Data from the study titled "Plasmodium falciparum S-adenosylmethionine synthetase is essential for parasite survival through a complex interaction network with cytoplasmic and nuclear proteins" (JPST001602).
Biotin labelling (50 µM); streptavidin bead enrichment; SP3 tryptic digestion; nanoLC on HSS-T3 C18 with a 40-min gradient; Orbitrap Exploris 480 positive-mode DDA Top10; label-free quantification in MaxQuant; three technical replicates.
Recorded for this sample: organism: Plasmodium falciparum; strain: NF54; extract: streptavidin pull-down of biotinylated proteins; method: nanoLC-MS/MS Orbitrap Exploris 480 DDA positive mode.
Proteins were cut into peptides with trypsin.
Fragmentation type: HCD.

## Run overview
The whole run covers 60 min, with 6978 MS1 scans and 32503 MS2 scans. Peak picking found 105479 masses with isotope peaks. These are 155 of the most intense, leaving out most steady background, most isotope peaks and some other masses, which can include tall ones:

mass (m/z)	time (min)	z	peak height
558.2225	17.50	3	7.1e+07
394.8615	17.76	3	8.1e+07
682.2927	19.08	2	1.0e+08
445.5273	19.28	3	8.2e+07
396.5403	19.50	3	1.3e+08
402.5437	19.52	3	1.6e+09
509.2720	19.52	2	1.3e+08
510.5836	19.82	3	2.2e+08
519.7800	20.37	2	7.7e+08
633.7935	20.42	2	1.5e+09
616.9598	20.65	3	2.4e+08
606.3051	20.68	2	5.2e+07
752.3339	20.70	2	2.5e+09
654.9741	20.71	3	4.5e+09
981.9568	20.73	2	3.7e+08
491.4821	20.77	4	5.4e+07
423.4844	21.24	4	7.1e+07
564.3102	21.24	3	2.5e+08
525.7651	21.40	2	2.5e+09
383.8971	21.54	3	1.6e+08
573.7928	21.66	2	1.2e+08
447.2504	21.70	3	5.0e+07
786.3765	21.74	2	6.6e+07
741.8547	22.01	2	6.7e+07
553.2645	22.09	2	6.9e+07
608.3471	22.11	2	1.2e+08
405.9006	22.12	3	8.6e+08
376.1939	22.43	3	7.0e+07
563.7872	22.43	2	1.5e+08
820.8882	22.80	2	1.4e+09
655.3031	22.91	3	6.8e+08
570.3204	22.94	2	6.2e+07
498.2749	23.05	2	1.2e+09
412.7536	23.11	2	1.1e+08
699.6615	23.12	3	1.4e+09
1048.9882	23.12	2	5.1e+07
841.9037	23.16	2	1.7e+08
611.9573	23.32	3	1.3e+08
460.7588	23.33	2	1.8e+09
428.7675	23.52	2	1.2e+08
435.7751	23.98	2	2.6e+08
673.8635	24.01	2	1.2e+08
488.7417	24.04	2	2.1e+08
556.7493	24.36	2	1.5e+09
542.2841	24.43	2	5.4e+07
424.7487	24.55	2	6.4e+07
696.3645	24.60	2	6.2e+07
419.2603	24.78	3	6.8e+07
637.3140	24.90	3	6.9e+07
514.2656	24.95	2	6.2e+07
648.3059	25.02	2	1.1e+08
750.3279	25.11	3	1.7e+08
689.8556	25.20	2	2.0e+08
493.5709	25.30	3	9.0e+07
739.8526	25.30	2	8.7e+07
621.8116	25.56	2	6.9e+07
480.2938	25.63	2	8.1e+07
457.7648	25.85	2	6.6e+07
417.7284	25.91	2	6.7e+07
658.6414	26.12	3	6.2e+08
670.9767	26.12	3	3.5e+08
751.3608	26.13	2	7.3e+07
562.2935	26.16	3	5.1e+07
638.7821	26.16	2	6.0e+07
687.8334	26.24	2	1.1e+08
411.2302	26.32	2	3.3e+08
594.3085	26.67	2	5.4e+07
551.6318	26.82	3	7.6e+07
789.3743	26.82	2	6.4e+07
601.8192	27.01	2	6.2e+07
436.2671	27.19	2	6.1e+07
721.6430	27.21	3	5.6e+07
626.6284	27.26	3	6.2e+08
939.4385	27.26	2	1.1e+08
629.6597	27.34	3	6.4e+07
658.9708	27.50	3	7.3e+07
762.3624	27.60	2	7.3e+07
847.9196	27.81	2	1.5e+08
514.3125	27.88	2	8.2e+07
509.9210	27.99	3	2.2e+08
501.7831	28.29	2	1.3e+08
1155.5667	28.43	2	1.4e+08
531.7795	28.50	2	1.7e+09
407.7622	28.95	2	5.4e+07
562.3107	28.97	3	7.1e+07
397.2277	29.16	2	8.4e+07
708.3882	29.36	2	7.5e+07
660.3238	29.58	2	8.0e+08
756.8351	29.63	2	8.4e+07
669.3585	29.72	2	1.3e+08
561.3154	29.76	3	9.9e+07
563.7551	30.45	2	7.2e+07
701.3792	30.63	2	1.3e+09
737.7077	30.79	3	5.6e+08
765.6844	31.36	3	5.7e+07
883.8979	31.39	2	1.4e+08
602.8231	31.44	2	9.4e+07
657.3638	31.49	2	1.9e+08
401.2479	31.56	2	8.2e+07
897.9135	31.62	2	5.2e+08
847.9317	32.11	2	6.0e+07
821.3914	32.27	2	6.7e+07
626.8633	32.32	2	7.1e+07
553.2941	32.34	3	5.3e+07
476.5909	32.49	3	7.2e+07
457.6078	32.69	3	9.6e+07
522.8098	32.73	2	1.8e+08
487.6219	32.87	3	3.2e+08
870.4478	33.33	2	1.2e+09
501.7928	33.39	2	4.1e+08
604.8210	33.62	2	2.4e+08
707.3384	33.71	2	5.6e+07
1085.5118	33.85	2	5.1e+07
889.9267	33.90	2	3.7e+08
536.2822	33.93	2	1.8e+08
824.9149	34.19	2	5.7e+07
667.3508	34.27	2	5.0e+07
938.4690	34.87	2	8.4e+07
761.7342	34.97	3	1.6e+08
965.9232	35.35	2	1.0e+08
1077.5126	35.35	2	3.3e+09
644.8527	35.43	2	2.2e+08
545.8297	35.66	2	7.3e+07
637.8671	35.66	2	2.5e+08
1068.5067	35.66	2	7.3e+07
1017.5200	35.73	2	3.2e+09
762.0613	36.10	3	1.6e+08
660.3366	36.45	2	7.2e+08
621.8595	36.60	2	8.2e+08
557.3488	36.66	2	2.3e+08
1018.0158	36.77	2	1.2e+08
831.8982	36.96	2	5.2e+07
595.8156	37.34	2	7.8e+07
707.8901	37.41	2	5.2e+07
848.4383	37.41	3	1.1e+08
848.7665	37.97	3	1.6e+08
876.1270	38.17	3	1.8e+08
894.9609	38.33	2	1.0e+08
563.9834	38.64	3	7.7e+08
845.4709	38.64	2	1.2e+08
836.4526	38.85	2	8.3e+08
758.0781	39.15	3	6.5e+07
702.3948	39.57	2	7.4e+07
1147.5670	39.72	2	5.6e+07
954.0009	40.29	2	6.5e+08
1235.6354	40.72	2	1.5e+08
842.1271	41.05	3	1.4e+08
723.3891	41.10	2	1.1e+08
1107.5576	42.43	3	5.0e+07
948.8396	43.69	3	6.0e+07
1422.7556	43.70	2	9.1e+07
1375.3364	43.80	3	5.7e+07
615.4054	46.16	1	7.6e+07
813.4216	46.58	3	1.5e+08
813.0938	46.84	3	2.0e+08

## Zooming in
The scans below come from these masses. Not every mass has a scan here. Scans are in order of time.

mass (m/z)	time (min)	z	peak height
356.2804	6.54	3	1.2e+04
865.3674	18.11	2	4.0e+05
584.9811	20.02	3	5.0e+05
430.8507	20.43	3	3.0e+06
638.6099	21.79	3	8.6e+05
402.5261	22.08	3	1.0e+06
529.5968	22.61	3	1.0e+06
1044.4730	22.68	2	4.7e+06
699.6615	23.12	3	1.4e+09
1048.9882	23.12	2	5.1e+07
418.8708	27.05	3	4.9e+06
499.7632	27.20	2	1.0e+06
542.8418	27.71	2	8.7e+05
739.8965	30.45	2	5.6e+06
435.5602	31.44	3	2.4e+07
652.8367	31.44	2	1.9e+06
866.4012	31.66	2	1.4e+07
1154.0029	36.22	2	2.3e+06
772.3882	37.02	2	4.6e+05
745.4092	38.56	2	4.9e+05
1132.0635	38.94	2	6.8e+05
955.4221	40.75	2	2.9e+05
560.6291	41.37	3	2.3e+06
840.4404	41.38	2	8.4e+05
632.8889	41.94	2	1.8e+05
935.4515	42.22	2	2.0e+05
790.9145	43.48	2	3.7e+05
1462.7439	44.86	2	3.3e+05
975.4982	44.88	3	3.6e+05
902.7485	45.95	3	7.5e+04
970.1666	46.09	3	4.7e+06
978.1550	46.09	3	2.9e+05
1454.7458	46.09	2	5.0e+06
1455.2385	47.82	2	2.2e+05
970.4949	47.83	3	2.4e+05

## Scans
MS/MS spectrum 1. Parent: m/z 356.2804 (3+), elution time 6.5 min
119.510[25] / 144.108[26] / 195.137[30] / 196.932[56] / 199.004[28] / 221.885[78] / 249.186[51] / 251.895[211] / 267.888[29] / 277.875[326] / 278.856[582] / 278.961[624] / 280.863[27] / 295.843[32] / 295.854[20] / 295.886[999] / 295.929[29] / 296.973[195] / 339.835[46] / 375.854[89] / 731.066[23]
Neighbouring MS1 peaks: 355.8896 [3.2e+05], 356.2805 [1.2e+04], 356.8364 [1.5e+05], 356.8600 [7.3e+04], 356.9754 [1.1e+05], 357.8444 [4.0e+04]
Shortlist: unassigned

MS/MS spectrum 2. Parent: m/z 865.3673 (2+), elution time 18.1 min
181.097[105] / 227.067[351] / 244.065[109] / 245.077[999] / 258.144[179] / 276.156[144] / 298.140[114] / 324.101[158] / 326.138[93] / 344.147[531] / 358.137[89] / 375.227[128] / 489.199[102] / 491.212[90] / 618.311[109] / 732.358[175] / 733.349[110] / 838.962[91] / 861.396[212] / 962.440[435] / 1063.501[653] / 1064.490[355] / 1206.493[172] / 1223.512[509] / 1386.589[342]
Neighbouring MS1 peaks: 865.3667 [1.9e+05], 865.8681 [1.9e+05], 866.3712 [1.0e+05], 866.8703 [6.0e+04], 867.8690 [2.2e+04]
Shortlist:
* EDVYC[+57.0215]TTENNEVEK - 0.99
Marked peaks:
276.156  y2
375.227  y3
618.311  y5
732.358  y6
861.396  y7
962.440  y8
1063.501  y9
1223.512  y10
1386.589  y11
245.077  b2
344.147  b3
258.144  y2-H2O
1206.493  y10-NH3
227.067  b2-H2O
326.138  b3-H2O
489.199  b4-H2O
324.101  int. YC[+57.0215]
358.137  int. ENN

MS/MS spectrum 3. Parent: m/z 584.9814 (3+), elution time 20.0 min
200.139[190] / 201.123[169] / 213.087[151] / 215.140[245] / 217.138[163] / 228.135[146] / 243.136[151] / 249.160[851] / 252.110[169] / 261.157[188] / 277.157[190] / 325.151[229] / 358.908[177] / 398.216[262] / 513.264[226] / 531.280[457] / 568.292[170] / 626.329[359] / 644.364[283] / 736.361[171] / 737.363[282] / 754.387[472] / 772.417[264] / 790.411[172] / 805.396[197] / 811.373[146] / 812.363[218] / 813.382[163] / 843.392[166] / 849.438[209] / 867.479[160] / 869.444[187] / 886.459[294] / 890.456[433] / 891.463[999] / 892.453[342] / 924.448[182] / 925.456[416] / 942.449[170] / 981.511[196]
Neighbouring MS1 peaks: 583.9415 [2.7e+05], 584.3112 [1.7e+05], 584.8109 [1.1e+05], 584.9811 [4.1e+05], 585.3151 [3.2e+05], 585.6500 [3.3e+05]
Shortlist:
* KTEATLQNLQDIHNK - 0.99
Marked peaks:
261.157  y2
398.216  y3
626.329  y5
754.387  y6
867.479  y7
981.511  y8
531.280  b5
644.364  b6
772.417  b7
886.459  b8
737.363  y6-NH3
513.264  b5-H2O
869.444  b8-NH3

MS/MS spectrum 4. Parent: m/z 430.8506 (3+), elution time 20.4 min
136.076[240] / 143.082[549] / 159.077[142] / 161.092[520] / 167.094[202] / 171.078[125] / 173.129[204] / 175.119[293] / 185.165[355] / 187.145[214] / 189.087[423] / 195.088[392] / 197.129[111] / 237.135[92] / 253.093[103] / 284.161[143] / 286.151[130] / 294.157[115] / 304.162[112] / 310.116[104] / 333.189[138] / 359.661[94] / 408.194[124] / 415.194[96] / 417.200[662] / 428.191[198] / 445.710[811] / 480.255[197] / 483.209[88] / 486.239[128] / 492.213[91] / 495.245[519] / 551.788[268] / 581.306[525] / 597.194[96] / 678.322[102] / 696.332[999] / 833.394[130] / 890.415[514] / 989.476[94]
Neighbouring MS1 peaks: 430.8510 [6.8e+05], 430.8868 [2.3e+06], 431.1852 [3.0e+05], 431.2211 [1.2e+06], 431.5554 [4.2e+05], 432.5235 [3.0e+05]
Shortlist: unidentified

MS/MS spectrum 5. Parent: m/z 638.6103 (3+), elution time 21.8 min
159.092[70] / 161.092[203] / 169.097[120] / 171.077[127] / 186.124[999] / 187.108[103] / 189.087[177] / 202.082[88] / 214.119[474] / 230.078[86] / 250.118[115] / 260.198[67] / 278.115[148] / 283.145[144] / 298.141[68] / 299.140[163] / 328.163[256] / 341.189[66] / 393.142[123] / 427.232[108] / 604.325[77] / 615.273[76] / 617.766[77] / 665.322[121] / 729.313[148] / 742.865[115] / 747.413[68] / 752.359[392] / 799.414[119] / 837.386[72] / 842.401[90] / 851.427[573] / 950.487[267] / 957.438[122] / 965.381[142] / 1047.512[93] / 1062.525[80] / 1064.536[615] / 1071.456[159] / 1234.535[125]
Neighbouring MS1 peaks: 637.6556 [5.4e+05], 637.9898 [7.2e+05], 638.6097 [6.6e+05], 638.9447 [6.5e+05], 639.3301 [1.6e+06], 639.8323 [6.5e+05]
Shortlist:
* STNYDVYNDLNNC[+57.0215]GHK - 0.99
Marked peaks:
341.189  y3
615.273  y5
729.313  y6
842.401  y7
957.438  y8
1071.456  y9
1234.535  y10
617.766  y10²⁺
189.087  b2
171.077  b2-H2O
161.092  a2
Likely also present: NVNVVSNEQFK (2+, m/z 639.33): b2 214.119, b3 328.163, b4 427.232, y6 752.359, y7 851.427, y9 1064.536

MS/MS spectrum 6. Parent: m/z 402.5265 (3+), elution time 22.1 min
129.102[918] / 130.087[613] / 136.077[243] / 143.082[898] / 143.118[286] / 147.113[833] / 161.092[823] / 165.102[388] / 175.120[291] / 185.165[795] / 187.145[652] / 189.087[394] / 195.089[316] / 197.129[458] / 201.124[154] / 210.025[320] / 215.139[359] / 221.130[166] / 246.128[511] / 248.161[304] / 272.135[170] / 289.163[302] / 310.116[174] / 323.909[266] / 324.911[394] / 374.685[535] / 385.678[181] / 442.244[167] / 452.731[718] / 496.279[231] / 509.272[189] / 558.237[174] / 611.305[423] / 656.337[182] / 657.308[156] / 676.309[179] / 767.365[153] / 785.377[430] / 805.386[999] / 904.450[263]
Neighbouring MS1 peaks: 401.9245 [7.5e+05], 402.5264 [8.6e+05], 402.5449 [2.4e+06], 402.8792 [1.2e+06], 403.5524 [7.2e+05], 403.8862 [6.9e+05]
Shortlist:
* FC[+57.0215]IEVDHASK - 0.90
Marked peaks:
147.113  y1
442.244  y4
656.337  y6
785.377  y7
129.102  y1-H2O
130.087  y1-NH3
767.365  y7-H2O

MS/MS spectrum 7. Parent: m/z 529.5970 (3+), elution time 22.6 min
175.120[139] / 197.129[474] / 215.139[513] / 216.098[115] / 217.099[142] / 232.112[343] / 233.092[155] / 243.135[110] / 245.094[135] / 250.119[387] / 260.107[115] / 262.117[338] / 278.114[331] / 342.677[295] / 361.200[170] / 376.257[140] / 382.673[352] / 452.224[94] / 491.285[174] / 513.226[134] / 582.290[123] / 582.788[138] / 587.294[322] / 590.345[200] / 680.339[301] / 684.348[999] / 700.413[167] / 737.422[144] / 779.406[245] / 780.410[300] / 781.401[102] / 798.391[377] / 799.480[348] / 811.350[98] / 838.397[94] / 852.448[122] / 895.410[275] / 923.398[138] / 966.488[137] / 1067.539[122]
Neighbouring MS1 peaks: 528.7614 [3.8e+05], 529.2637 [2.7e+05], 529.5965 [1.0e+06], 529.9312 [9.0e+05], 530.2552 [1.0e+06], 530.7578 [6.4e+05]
Shortlist:
* EIYNTNDFVDTKK - 0.99
Marked peaks:
376.257  y3
491.285  y4
737.422  y6
852.448  y7
966.488  y8
1067.539  y9
243.135  b2
582.290  y10-H2O²⁺
215.139  a2
582.788  y10-H2O²⁺+i

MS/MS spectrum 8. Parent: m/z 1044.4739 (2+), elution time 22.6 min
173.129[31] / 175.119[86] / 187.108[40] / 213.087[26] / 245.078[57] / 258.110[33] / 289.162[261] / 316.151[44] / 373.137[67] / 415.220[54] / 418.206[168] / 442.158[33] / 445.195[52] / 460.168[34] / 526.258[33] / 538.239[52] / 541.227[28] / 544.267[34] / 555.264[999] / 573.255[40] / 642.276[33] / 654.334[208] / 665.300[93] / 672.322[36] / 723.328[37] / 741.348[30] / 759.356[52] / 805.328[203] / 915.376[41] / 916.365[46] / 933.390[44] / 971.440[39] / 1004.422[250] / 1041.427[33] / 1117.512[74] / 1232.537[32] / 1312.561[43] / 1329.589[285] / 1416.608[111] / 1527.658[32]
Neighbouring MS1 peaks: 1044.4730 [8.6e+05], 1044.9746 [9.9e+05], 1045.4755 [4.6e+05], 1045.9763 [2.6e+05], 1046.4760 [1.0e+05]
Shortlist:
* VSIDEQSPDIAQC[+47.9847]VHENR - 0.90
Marked peaks:
175.119  y1
289.162  y2
418.206  y3
555.264  y4
654.334  y5
805.328  y6
933.390  y7
1004.422  y8
1117.512  y9
1232.537  y10
1329.589  y11
665.300  y11²⁺
1416.608  y12
187.108  b2
415.220  b4
544.267  b5
672.322  b6
759.356  b7
971.440  b9
538.239  y4-NH3
915.376  y7-H2O
916.365  y7-NH3
1312.561  y11-NH3
1527.658  y13-NH3
526.258  b5-H2O
741.348  b7-H2O
213.087  int. PD
245.078  int. DE
258.110  int. EQ
316.151  int. SID
373.137  int. DEQ
445.195  int. SIDE
460.168  int. DEQS

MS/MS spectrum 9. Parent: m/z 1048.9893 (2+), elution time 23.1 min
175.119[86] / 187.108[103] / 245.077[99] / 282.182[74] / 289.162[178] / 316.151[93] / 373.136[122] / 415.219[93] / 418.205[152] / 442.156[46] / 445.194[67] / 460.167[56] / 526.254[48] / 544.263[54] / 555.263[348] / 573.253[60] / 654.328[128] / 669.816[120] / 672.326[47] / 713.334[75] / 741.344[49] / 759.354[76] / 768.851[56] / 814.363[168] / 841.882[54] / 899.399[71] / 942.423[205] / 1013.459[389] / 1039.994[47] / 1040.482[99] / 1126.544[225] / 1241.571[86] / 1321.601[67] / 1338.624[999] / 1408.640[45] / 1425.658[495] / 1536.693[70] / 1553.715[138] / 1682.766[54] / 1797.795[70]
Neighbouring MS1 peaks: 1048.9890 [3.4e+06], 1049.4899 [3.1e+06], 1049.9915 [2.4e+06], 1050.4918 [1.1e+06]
Compared with scan 8, the neutral mass is about 9.03 Da heavier. Shared peaks include scan 8's b5, b6, b7, y1, y2, y3, y4 and y5. Moved by the same mass: that scan's y6 to 814.363, y7 to 942.423, y8 to 1013.459, y9 to 1126.544, y10 to 1241.571.
Shortlist:
* VSIDEQSPDIAQC[+57.0215]VHENR - 0.99
Marked peaks:
175.119  y1
289.162  y2
418.205  y3
555.263  y4
654.328  y5
814.363  y6
942.423  y7
1013.459  y8
1126.544  y9
1241.571  y10
1338.624  y11
669.816  y11²⁺
1425.658  y12
713.334  y12²⁺
1553.715  y13
1682.766  y14
841.882  y14²⁺
1797.795  y15
899.399  y15²⁺
187.108  b2
415.219  b4
544.263  b5
672.326  b6
759.354  b7
1321.601  y11-NH3
1408.640  y12-NH3
1536.693  y13-NH3
768.851  y13-NH3²⁺
282.182  b3-H2O
526.254  b5-H2O
741.344  b7-H2O
1040.482  precursor-NH3²⁺
245.077  int. DE
316.151  int. SID
373.136  int. DEQ
445.194  int. SIDE
460.167  int. DEQS

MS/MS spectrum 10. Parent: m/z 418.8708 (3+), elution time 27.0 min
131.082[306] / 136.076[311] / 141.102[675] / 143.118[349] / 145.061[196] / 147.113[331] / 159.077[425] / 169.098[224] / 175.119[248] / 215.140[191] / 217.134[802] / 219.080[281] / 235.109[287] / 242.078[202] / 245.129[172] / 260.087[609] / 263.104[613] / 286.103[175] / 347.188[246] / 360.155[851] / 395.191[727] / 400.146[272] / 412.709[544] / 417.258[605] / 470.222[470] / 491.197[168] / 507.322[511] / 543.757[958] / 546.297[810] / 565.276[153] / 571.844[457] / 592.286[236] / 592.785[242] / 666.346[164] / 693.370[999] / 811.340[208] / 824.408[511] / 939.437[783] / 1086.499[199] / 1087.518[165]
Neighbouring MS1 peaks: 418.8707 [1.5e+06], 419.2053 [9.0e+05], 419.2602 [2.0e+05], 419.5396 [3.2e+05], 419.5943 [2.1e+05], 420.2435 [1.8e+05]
Shortlist:
* APFDMFENRK - 0.99
Marked peaks:
147.113  y1
417.258  y3
546.297  y4
693.370  y5
347.188  y5²⁺
824.408  y6
412.709  y6²⁺
939.437  y7
470.222  y7²⁺
1086.499  y8
543.757  y8²⁺
592.286  y9²⁺
395.191  y9³⁺
169.098  b2
141.102  a2
217.134  int. PF-CO
235.109  int. FD-CO
245.129  int. PF
263.104  int. FD
360.155  int. PFD
491.197  int. PFDM
592.785  y9²⁺+i

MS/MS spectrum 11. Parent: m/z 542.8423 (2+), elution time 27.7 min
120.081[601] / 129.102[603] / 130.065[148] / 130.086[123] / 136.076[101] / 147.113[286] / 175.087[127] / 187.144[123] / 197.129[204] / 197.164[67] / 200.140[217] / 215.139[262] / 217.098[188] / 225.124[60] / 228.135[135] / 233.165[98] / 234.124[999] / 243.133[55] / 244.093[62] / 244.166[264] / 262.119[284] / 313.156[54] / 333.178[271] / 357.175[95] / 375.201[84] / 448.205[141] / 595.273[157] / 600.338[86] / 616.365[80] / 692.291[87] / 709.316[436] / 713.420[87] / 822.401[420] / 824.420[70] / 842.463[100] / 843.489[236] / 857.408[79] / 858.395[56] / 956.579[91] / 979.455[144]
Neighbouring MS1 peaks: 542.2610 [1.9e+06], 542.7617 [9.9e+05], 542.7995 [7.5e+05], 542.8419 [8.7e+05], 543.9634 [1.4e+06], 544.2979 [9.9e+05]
Shortlist:
* KINILENLK - 0.50
* KLINLENIK - 0.40
Different peptides fit this precursor.
Marked peaks (best match):
147.113  y1
616.365  y5
843.489  y7
956.579  y8
129.102  y1-H2O
130.086  y1-NH3

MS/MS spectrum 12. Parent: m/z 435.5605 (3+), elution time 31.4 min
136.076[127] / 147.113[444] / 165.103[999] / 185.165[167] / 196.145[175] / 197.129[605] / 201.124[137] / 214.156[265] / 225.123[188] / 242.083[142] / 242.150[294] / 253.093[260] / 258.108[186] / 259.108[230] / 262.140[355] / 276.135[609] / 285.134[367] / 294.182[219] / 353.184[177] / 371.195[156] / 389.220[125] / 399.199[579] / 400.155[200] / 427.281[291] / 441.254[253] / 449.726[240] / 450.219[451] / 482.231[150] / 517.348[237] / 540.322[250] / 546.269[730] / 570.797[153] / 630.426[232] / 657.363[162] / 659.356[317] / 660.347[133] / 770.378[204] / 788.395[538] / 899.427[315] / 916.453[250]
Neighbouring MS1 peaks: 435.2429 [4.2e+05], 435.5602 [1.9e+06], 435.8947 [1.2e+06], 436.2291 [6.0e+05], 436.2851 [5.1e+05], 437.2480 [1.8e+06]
Shortlist:
* FQIQEIFHDK - 0.99
Marked peaks:
147.113  y1
262.140  y2
399.199  y3
546.269  y4
659.356  y5
788.395  y6
916.453  y7
276.135  b2
389.220  b3
770.378  y6-H2O
899.427  y7-NH3
449.726  y7-H2O²⁺
450.219  y7-NH3²⁺
259.108  b2-NH3
214.156  int. QI-CO
242.150  int. QI
253.093  int. HD
258.108  int. QE
285.134  int. FH
353.184  int. IQE-H2O
371.195  int. IQE

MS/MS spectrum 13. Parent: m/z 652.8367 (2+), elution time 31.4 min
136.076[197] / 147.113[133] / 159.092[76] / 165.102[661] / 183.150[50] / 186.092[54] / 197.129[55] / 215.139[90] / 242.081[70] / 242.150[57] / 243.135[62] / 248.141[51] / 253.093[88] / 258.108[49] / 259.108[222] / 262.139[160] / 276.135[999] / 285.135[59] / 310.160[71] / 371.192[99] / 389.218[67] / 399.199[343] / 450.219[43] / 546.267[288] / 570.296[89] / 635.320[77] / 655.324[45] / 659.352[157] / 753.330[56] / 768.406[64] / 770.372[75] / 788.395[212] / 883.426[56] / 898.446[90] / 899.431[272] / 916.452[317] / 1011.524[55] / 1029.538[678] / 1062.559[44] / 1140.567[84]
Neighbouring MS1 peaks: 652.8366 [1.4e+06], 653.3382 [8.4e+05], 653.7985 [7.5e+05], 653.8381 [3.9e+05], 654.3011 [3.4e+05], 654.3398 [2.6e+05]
Same neutral mass as scan 12, at another charge and at about the same time. The peaks in common include scan 12's b3, y1, y2, y3, y4, y5, y6 and y7.
Shortlist:
* FQIQEIFHDK - 0.99
Marked peaks:
147.113  y1
262.139  y2
399.199  y3
546.267  y4
659.352  y5
788.395  y6
916.452  y7
1029.538  y8
276.135  b2
389.218  b3
898.446  y7-H2O
899.431  y7-NH3
450.219  y7-NH3²⁺
1011.524  y8-H2O
570.296  y9-H2O²⁺
259.108  b2-NH3
248.141  a2
215.139  int. EI-CO
242.150  int. QI
243.135  int. EI
253.093  int. HD
258.108  int. QE
285.135  int. FH
371.192  int. IQE

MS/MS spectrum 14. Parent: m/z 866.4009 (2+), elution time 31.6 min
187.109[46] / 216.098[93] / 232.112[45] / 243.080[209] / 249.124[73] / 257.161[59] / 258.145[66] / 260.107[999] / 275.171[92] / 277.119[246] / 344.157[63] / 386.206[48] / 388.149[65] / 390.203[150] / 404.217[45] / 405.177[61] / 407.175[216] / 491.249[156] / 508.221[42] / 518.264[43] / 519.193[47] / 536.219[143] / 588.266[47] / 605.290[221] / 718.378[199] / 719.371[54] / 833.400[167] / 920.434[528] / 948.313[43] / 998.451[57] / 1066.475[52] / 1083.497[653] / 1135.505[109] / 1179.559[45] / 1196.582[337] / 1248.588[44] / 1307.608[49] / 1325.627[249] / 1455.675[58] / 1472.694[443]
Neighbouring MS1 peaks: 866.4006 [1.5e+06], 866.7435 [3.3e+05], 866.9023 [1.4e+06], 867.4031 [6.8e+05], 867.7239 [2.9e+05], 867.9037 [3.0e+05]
Shortlist:
* MQFELYSDLNSEQK - 0.99
Marked peaks:
275.171  y2
404.217  y3
491.249  y4
605.290  y5
718.378  y6
833.400  y7
920.434  y8
1083.497  y9
1196.582  y10
1325.627  y11
1472.694  y12
260.107  b2
407.175  b3
536.219  b4
257.161  y2-H2O
258.145  y2-NH3
386.206  y3-H2O
588.266  y5-NH3
1066.475  y9-NH3
1179.559  y10-NH3
1307.608  y11-H2O
1455.675  y12-NH3
243.080  b2-NH3
519.193  b4-NH3
232.112  a2
508.221  a4
249.124  int. FE-CO
277.119  int. FE
390.203  int. FEL
405.177  int. QFE
518.264  int. QFEL
Likely also present: SQQISWINNNYIHDESLYESR (3+, m/z 866.08): b2 216.098, b3 344.157, y8 998.451, y9 1135.505, y10 1248.588

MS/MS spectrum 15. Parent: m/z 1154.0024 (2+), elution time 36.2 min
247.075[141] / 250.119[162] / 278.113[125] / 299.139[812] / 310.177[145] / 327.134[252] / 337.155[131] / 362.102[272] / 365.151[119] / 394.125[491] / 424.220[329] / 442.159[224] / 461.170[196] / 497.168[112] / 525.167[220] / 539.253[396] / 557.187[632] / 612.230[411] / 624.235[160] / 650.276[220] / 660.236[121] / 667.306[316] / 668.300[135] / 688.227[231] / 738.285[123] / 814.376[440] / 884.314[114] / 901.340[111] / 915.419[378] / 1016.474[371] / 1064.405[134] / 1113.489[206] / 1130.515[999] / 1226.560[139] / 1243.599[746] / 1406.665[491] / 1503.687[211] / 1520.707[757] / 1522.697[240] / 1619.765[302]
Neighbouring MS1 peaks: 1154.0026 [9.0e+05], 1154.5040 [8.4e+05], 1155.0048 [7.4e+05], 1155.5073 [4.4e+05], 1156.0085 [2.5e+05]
Shortlist:
* YYDDMVNYINTTFQDNYK - 0.99
Marked peaks:
310.177  y2
424.220  y3
539.253  y4
667.306  y5
814.376  y6
915.419  y7
1016.474  y8
1130.515  y9
1243.599  y10
1406.665  y11
1520.707  y12
1619.765  y13
327.134  b2
442.159  b3
557.187  b4
688.227  b5
901.340  b7
1064.405  b8
650.276  y5-NH3
1113.489  y9-NH3
1226.560  y10-NH3
1503.687  y12-NH3
884.314  b7-NH3
299.139  a2
660.236  a5
247.075  int. DM
250.119  int. NY-CO
278.113  int. NY
362.102  int. DDM
394.125  int. YDD
461.170  int. DDMV
525.167  int. YDDM

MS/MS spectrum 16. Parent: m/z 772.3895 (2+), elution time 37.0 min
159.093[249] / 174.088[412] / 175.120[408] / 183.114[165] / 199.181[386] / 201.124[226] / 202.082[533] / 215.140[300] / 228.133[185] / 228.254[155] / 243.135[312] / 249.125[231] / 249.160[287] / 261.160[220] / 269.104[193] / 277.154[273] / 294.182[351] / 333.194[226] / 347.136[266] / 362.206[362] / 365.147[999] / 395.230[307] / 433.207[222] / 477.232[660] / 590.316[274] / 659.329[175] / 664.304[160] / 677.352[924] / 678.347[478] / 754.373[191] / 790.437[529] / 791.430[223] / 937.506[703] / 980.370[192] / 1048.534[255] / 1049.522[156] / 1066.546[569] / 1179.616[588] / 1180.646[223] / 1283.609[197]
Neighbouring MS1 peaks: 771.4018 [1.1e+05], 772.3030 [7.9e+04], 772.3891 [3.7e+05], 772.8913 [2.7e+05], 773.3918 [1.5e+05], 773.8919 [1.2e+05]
Shortlist:
* NSYLEFLSLDNTK - 0.99
Marked peaks:
362.206  y3
477.232  y4
590.316  y5
677.352  y6
790.437  y7
937.506  y8
1066.546  y9
1179.616  y10
202.082  b2
365.147  b3
659.329  y6-H2O
1048.534  y9-H2O
347.136  b3-H2O
1049.522  b9-H2O
174.088  a2
183.114  int. LS-H2O
201.124  int. LS
215.140  int. LE-CO
243.135  int. LE
249.160  int. YL-CO
261.160  int. FL
277.154  int. YL

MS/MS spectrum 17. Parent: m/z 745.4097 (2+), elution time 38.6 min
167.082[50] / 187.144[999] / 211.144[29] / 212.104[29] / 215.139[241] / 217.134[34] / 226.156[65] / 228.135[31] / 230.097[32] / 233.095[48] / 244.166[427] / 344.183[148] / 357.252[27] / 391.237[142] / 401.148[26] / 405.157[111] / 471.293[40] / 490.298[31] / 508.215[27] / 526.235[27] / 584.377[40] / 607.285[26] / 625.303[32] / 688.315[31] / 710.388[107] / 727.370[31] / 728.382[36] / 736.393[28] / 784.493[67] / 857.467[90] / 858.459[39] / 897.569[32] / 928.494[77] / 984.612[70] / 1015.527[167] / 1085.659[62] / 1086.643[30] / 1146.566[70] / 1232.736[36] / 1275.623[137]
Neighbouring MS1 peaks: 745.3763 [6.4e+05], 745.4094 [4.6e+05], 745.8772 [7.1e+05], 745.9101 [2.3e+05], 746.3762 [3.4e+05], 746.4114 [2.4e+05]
Shortlist:
* C[+57.0215]PFTSISIINLPK - 0.99
Marked peaks:
244.166  y2
357.252  y3
471.293  y4
584.377  y5
784.493  y7
897.569  y8
984.612  y9
1085.659  y10
1232.736  y11
405.157  b3
226.156  y2-H2O
688.315  b6-H2O
230.097  a2
736.393  precursor-H2O²⁺

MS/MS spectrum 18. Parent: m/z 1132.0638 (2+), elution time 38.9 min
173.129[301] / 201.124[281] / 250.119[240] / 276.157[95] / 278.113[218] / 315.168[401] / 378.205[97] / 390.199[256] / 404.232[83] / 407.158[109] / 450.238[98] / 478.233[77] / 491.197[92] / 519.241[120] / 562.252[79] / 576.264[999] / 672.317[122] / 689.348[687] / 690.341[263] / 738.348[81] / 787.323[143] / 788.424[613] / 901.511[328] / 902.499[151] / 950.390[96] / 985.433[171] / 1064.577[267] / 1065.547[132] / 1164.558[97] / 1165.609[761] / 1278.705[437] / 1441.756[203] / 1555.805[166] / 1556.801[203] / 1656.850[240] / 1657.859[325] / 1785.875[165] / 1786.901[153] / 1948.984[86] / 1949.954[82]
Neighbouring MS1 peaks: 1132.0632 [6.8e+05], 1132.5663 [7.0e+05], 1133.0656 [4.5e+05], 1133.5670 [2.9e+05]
Shortlist:
* SLNYETNYITYIVIGENEK - 0.99
Marked peaks:
276.157  y2
390.199  y3
519.241  y4
576.264  y5
689.348  y6
788.424  y7
901.511  y8
1064.577  y9
1165.609  y10
1278.705  y11
1441.756  y12
1555.805  y13
1656.850  y14
1785.875  y15
1948.984  y16
201.124  b2
315.168  b3
478.233  b4
985.433  b8
672.317  y6-NH3
173.129  a2
450.238  a4
250.119  int. NY-CO
278.113  int. NY
378.205  int. YIT
407.158  int. NYE
1556.801  y13+i
1657.859  y14+i

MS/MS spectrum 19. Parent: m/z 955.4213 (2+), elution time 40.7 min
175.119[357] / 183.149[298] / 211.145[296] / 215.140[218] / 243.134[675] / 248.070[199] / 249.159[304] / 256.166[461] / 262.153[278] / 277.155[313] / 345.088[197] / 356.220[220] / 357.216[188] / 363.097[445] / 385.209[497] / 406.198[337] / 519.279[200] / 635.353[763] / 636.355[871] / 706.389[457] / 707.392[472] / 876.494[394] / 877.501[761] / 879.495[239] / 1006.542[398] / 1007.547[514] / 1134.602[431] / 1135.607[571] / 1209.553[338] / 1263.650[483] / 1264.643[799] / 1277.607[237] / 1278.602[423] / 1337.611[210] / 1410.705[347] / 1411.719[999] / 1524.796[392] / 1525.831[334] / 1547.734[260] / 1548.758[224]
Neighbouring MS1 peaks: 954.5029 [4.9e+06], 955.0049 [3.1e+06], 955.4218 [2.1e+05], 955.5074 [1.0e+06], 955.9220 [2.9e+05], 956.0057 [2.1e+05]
Shortlist:
* C[+57.0215]SDPLQDEDFFYFVK - 0.90
Marked peaks:
1209.553  y9
1337.611  y10
1547.734  y12
248.070  b2
363.097  b3
345.088  b3-H2O
Likely also present: AALELFEQEGLAPYLSR (2+, m/z 954.00): y1 175.119, b3 256.166, y2 262.153, b4 385.209, y5 635.353, y6 706.389, y8 876.494

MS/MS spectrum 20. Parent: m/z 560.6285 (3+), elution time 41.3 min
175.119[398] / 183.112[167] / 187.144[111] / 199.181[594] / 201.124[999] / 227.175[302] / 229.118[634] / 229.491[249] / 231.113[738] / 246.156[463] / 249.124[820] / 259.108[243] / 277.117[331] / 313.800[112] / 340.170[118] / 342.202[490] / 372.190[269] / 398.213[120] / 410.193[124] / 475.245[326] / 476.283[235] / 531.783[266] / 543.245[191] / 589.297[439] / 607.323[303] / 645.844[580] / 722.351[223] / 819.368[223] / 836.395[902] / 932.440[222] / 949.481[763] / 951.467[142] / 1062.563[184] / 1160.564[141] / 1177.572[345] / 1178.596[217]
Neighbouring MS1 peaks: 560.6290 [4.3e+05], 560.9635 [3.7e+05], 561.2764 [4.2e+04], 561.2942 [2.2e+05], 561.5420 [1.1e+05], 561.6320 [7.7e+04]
Shortlist:
* EFLIDILNDMSNKK - 0.99
Marked peaks:
476.283  y4
607.323  y5
722.351  y6
836.395  y7
949.481  y8
475.245  y8²⁺
1062.563  y9
531.783  y9²⁺
1177.572  y10
589.297  y10²⁺
645.844  y11²⁺
277.117  b2
819.368  y7-NH3
410.193  y7-NH3²⁺
932.440  y8-NH3
1160.564  y10-NH3
259.108  b2-H2O
372.190  b3-H2O
249.124  a2
199.181  int. LI-CO
201.124  int. ID-CO
227.175  int. LI
229.118  int. ID
342.202  int. LID

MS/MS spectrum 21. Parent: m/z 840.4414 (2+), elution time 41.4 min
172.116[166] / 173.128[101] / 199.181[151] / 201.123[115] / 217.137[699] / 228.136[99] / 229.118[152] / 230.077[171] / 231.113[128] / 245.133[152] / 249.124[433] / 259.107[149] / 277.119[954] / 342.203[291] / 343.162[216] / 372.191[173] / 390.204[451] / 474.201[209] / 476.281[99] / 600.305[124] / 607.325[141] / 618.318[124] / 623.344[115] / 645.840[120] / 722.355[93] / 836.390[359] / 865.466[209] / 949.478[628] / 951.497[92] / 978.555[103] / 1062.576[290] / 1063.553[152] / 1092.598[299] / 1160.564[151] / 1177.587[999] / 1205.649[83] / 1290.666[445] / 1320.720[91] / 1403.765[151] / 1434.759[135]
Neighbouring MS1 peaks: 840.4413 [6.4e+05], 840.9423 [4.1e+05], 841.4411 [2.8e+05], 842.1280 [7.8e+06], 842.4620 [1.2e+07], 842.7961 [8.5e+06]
The same neutral mass as scan 20, at another charge and at about the same time. Shared peaks include that scan's y4, y5, y6, y7, y8, y9, y10 and y11²⁺.
Shortlist:
* EFLIDILNDMSNKK - 0.99
Marked peaks:
476.281  y4
607.325  y5
722.355  y6
836.390  y7
949.478  y8
1062.576  y9
1177.587  y10
1290.666  y11
645.840  y11²⁺
1403.765  y12
277.119  b2
390.204  b3
618.318  b5
1160.564  y10-NH3
259.107  b2-H2O
372.191  b3-H2O
600.305  b5-H2O
249.124  a2
201.123  int. ID-CO
228.136  int. LN
229.118  int. ID
230.077  int. ND
342.203  int. LID
343.162  int. LND
474.201  int. LNDM

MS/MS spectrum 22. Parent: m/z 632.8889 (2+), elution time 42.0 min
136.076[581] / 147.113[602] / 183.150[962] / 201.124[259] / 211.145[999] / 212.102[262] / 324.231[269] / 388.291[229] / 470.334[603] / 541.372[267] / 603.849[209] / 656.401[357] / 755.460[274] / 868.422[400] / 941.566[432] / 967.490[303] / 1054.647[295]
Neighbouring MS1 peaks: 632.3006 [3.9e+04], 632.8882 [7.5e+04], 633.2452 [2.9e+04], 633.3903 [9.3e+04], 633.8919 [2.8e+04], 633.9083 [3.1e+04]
Shortlist:
* PLLWVDAPLIK - 0.99
Marked peaks:
147.113  y1
470.334  y4
541.372  y5
656.401  y6
755.460  y7
1054.647  y9
211.145  b2
324.231  b3
183.150  a2

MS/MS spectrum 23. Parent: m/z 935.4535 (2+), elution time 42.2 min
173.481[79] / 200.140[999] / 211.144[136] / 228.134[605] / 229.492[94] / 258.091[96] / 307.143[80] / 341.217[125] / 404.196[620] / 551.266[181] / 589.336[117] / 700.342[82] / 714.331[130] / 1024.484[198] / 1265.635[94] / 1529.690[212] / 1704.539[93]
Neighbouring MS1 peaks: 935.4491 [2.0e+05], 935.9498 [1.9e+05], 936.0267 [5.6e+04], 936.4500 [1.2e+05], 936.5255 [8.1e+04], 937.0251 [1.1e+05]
Shortlist:
* NIIYNDIFYYFPC[+57.0215]K - 0.90
Marked peaks:
307.143  y2
404.196  y3
551.266  y4
714.331  y5
1529.690  y11
228.134  b2
341.217  b3
200.140  a2
258.091  int. PC[+57.0215]

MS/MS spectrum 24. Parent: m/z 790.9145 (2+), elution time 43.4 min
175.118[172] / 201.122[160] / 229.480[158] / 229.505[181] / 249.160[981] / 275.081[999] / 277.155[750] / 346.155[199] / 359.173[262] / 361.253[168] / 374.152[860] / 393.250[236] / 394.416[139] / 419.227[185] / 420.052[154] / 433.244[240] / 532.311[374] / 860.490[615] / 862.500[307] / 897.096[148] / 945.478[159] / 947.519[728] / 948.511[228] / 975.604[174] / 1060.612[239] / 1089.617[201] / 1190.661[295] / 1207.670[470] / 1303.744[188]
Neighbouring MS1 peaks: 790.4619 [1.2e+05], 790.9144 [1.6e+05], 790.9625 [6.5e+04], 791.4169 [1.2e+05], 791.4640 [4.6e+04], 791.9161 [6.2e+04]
Shortlist:
* C[+57.0215]NVFLSPFNILEK - 0.90
Marked peaks:
860.490  y7
947.519  y8
1060.612  y9
1207.670  y10
275.081  b2
374.152  b3
1190.661  y10-NH3
346.155  a3
201.122  int. LS
359.173  int. PFN

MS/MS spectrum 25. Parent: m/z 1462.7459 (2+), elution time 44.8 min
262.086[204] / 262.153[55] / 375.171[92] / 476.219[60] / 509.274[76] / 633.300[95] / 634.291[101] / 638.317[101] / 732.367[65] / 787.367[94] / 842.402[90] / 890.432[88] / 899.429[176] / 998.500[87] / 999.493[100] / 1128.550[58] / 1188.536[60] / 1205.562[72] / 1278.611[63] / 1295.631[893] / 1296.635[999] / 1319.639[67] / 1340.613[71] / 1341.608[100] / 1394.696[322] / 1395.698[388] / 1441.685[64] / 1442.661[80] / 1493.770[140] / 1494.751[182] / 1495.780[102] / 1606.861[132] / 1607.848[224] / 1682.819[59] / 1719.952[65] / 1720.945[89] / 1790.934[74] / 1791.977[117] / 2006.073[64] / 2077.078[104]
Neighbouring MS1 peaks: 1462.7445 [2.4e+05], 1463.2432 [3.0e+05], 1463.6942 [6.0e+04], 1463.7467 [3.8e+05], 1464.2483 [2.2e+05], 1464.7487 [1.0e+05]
Shortlist:
* NM[+15.9949]ITGTSQADVALLVVPAEVGGFEGAFSK - 0.99
Marked peaks:
509.274  y5
638.317  y6
842.402  y8
899.429  y9
998.500  y10
1295.631  y13
1394.696  y14
1493.770  y15
1606.861  y16
1719.952  y17
262.086  b2
375.171  b3
476.219  b4
634.291  b6
1205.562  b12
1278.611  y13-NH3
1188.536  b12-NH3
1296.635  y13+i
1395.698  y14+i
1720.945  y17+i

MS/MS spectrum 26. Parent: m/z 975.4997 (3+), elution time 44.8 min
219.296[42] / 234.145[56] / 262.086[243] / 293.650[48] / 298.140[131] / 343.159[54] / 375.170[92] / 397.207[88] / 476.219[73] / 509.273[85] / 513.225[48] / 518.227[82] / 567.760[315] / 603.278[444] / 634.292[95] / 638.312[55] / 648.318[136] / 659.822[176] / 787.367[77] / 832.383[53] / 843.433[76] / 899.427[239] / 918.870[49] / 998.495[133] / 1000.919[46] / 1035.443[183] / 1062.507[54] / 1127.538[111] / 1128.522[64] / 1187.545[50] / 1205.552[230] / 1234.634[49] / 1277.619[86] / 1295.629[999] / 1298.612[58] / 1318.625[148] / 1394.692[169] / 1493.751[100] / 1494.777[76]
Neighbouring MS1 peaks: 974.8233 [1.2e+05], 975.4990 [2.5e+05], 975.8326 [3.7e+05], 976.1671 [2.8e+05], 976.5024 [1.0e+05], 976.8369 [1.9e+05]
Same neutral mass as scan 25, at another charge and at about the same time. Recurring here: that scan's b6, b12, y5, y6, y9, y10, y13 and y14.
Shortlist:
* NM[+15.9949]ITGTSQADVALLVVPAEVGGFEGAFSK - 0.99
Marked peaks:
234.145  y2
509.273  y5
638.312  y6
899.427  y9
998.495  y10
1127.538  y11
1295.629  y13
648.318  y13²⁺
1394.692  y14
262.086  b2
375.170  b3
476.219  b4
634.292  b6
1035.443  b10
1205.552  b12
1318.625  b13
1277.619  y13-H2O
1187.545  b12-H2O
298.140  int. PAE
343.159  int. EVGG
397.207  int. VPAE

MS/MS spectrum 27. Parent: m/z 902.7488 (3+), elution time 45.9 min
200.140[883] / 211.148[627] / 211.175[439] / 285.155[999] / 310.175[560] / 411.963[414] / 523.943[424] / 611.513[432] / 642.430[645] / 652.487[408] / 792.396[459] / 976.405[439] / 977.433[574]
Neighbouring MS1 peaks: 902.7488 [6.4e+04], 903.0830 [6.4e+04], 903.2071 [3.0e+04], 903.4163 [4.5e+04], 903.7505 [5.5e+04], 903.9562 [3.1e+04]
Shortlist:
* GINIDEIFMTHFLENDNFMDYK - 0.60
Marked peaks:
310.175  y2
976.405  y15²⁺
285.155  b3

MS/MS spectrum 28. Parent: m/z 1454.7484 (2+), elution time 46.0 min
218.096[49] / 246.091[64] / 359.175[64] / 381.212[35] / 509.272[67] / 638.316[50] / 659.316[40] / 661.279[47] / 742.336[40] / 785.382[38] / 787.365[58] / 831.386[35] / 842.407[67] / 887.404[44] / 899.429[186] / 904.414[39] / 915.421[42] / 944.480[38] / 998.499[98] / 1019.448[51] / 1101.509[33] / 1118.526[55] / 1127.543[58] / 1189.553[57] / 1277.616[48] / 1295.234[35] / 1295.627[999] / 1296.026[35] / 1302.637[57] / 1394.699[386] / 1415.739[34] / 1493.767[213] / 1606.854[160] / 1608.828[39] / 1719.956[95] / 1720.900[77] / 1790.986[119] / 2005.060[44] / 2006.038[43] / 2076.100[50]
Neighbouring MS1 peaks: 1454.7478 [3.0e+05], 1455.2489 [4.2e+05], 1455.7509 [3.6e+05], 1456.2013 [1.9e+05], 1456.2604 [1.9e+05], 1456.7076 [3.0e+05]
Compared with scan 25, this peptide measures about 15.99 Da lighter. Shared peaks include scan 25's y8, y9, y10, y13, y14, y15, y16 and y17. Shifted by that mass: scan 25's b2 to 246.091, b3 to 359.175, b12 to 1189.553.
Shortlist:
* NMITGTSQADVALLVVPAEVGGFEGAFSK - 0.99
Marked peaks:
381.212  y3
509.272  y5
638.316  y6
785.382  y7
842.407  y8
899.429  y9
998.499  y10
1127.543  y11
1295.627  y13
1394.699  y14
1493.767  y15
1606.854  y16
1719.956  y17
1790.986  y18
2005.060  y20
2076.100  y21
246.091  b2
359.175  b3
904.414  b9
1019.448  b10
1118.526  b11
1189.553  b12
1302.637  b13
1415.739  b14
1277.616  y13-H2O
887.404  b9-NH3
218.096  a2

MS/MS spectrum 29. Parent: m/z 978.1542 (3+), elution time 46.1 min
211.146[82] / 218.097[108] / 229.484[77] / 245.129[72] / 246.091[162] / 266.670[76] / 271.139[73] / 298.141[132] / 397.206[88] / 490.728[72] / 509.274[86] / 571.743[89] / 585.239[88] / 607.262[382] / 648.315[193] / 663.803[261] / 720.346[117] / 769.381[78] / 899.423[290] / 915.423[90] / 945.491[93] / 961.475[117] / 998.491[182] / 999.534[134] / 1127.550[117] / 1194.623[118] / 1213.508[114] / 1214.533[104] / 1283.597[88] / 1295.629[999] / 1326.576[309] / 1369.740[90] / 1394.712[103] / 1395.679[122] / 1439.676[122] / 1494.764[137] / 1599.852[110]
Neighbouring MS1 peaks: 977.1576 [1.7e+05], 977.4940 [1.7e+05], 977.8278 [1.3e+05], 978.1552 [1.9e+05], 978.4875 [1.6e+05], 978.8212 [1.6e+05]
Shortlist:
* NMITGTSQADVALLVVPAEVGGFEGAFSK plus an aluminium ion in place of three protons (+23.958 Da), site not determined - 0.40
Marked peaks:
509.274  y5
899.423  y9
998.491  y10
1127.550  y11
1295.629  y13
648.315  y13²⁺
1394.712  y14
246.091  b2
1213.508  b12
1326.576  b13
1439.676  b14
218.097  a2
245.129  int. MI
298.141  int. PAE
397.206  int. VPAE

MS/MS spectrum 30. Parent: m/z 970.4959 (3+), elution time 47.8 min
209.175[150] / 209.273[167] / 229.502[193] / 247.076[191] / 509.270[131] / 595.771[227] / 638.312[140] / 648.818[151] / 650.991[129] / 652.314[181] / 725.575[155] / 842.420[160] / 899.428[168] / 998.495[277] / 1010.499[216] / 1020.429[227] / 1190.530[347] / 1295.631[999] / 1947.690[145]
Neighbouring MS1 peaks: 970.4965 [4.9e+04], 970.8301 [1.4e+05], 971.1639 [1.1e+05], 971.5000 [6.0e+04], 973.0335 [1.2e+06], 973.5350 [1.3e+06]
Relative to scan 28, the neutral mass is about 0.98 Da heavier. The peaks in common include that scan's y5, y6, y8, y9, y10 and y13. Shifted by that mass: scan 28's b2 to 247.076, b10 to 1020.429, b12 to 1190.530.
Shortlist:
* N[+0.9840]MITGTSQADVALLVVPAEVGGFEGAFSK - 0.85
Marked peaks:
509.270  y5
638.312  y6
842.420  y8
899.428  y9
998.495  y10
1295.631  y13
247.076  b2
1020.429  b10
1190.530  b12

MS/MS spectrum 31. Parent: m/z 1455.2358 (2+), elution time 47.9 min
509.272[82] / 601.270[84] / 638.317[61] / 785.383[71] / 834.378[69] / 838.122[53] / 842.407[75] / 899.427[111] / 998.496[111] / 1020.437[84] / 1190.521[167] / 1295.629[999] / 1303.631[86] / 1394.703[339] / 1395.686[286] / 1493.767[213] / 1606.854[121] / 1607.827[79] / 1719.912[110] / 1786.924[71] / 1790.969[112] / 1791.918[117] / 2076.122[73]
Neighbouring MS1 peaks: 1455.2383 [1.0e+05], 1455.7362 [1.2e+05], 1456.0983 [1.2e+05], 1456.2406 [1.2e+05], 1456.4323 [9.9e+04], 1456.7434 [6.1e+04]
The same neutral mass as scan 30, at another charge and at about the same time. Shared peaks include that scan's b10, b12, y5, y6, y8, y9, y10 and y13.
Shortlist:
* N[+0.9840]MITGTSQADVALLVVPAEVGGFEGAFSK - 0.95
Marked peaks:
509.272  y5
638.317  y6
785.383  y7
842.407  y8
899.427  y9
998.496  y10
1295.629  y13
1394.703  y14
1493.767  y15
1606.854  y16
1719.912  y17
1790.969  y18
2076.122  y21
834.378  b8
1020.437  b10
1190.521  b12
1303.631  b13
601.270  b6-H2O

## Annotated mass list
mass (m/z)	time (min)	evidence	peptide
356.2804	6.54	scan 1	unlabelled
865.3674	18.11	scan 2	EDVYC[+57.0215]TTENNEVEK
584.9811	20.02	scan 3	KTEATLQNLQDIHNK
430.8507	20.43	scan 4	unlabelled
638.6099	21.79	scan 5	STNYDVYNDLNNC[+57.0215]GHK
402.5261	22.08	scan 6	FC[+57.0215]IEVDHASK
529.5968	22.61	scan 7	EIYNTNDFVDTKK
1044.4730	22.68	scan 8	VSIDEQSPDIAQC[+47.9847]VHENR
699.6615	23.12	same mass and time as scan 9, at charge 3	VSIDEQSPDIAQC[+57.0215]VHENR
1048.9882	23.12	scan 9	VSIDEQSPDIAQC[+57.0215]VHENR
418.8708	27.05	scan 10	APFDMFENRK
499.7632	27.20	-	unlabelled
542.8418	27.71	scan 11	KINILENLK (uncertain)
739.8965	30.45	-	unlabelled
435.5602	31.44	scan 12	FQIQEIFHDK
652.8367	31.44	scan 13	FQIQEIFHDK
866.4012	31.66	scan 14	MQFELYSDLNSEQK
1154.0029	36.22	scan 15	YYDDMVNYINTTFQDNYK
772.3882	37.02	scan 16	NSYLEFLSLDNTK
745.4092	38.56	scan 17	C[+57.0215]PFTSISIINLPK
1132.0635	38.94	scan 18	SLNYETNYITYIVIGENEK
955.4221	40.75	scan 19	C[+57.0215]SDPLQDEDFFYFVK
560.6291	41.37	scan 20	EFLIDILNDMSNKK
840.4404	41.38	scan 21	EFLIDILNDMSNKK
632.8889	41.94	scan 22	PLLWVDAPLIK
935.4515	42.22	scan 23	NIIYNDIFYYFPC[+57.0215]K
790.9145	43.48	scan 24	C[+57.0215]NVFLSPFNILEK
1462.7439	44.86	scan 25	NM[+15.9949]ITGTSQADVALLVVPAEVGGFEGAFSK
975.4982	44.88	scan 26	NM[+15.9949]ITGTSQADVALLVVPAEVGGFEGAFSK
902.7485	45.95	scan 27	GINIDEIFMTHFLENDNFMDYK (uncertain)
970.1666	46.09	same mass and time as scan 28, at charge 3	NMITGTSQADVALLVVPAEVGGFEGAFSK
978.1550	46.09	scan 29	NMITGTSQADVALLVVPAEVGGFEGAFSK, carrying an aluminium ion in place of three protons (+23.958 Da) at an undetermined site (only a guess)
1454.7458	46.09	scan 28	NMITGTSQADVALLVVPAEVGGFEGAFSK
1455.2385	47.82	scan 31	N[+0.9840]MITGTSQADVALLVVPAEVGGFEGAFSK
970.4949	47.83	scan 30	N[+0.9840]MITGTSQADVALLVVPAEVGGFEGAFSK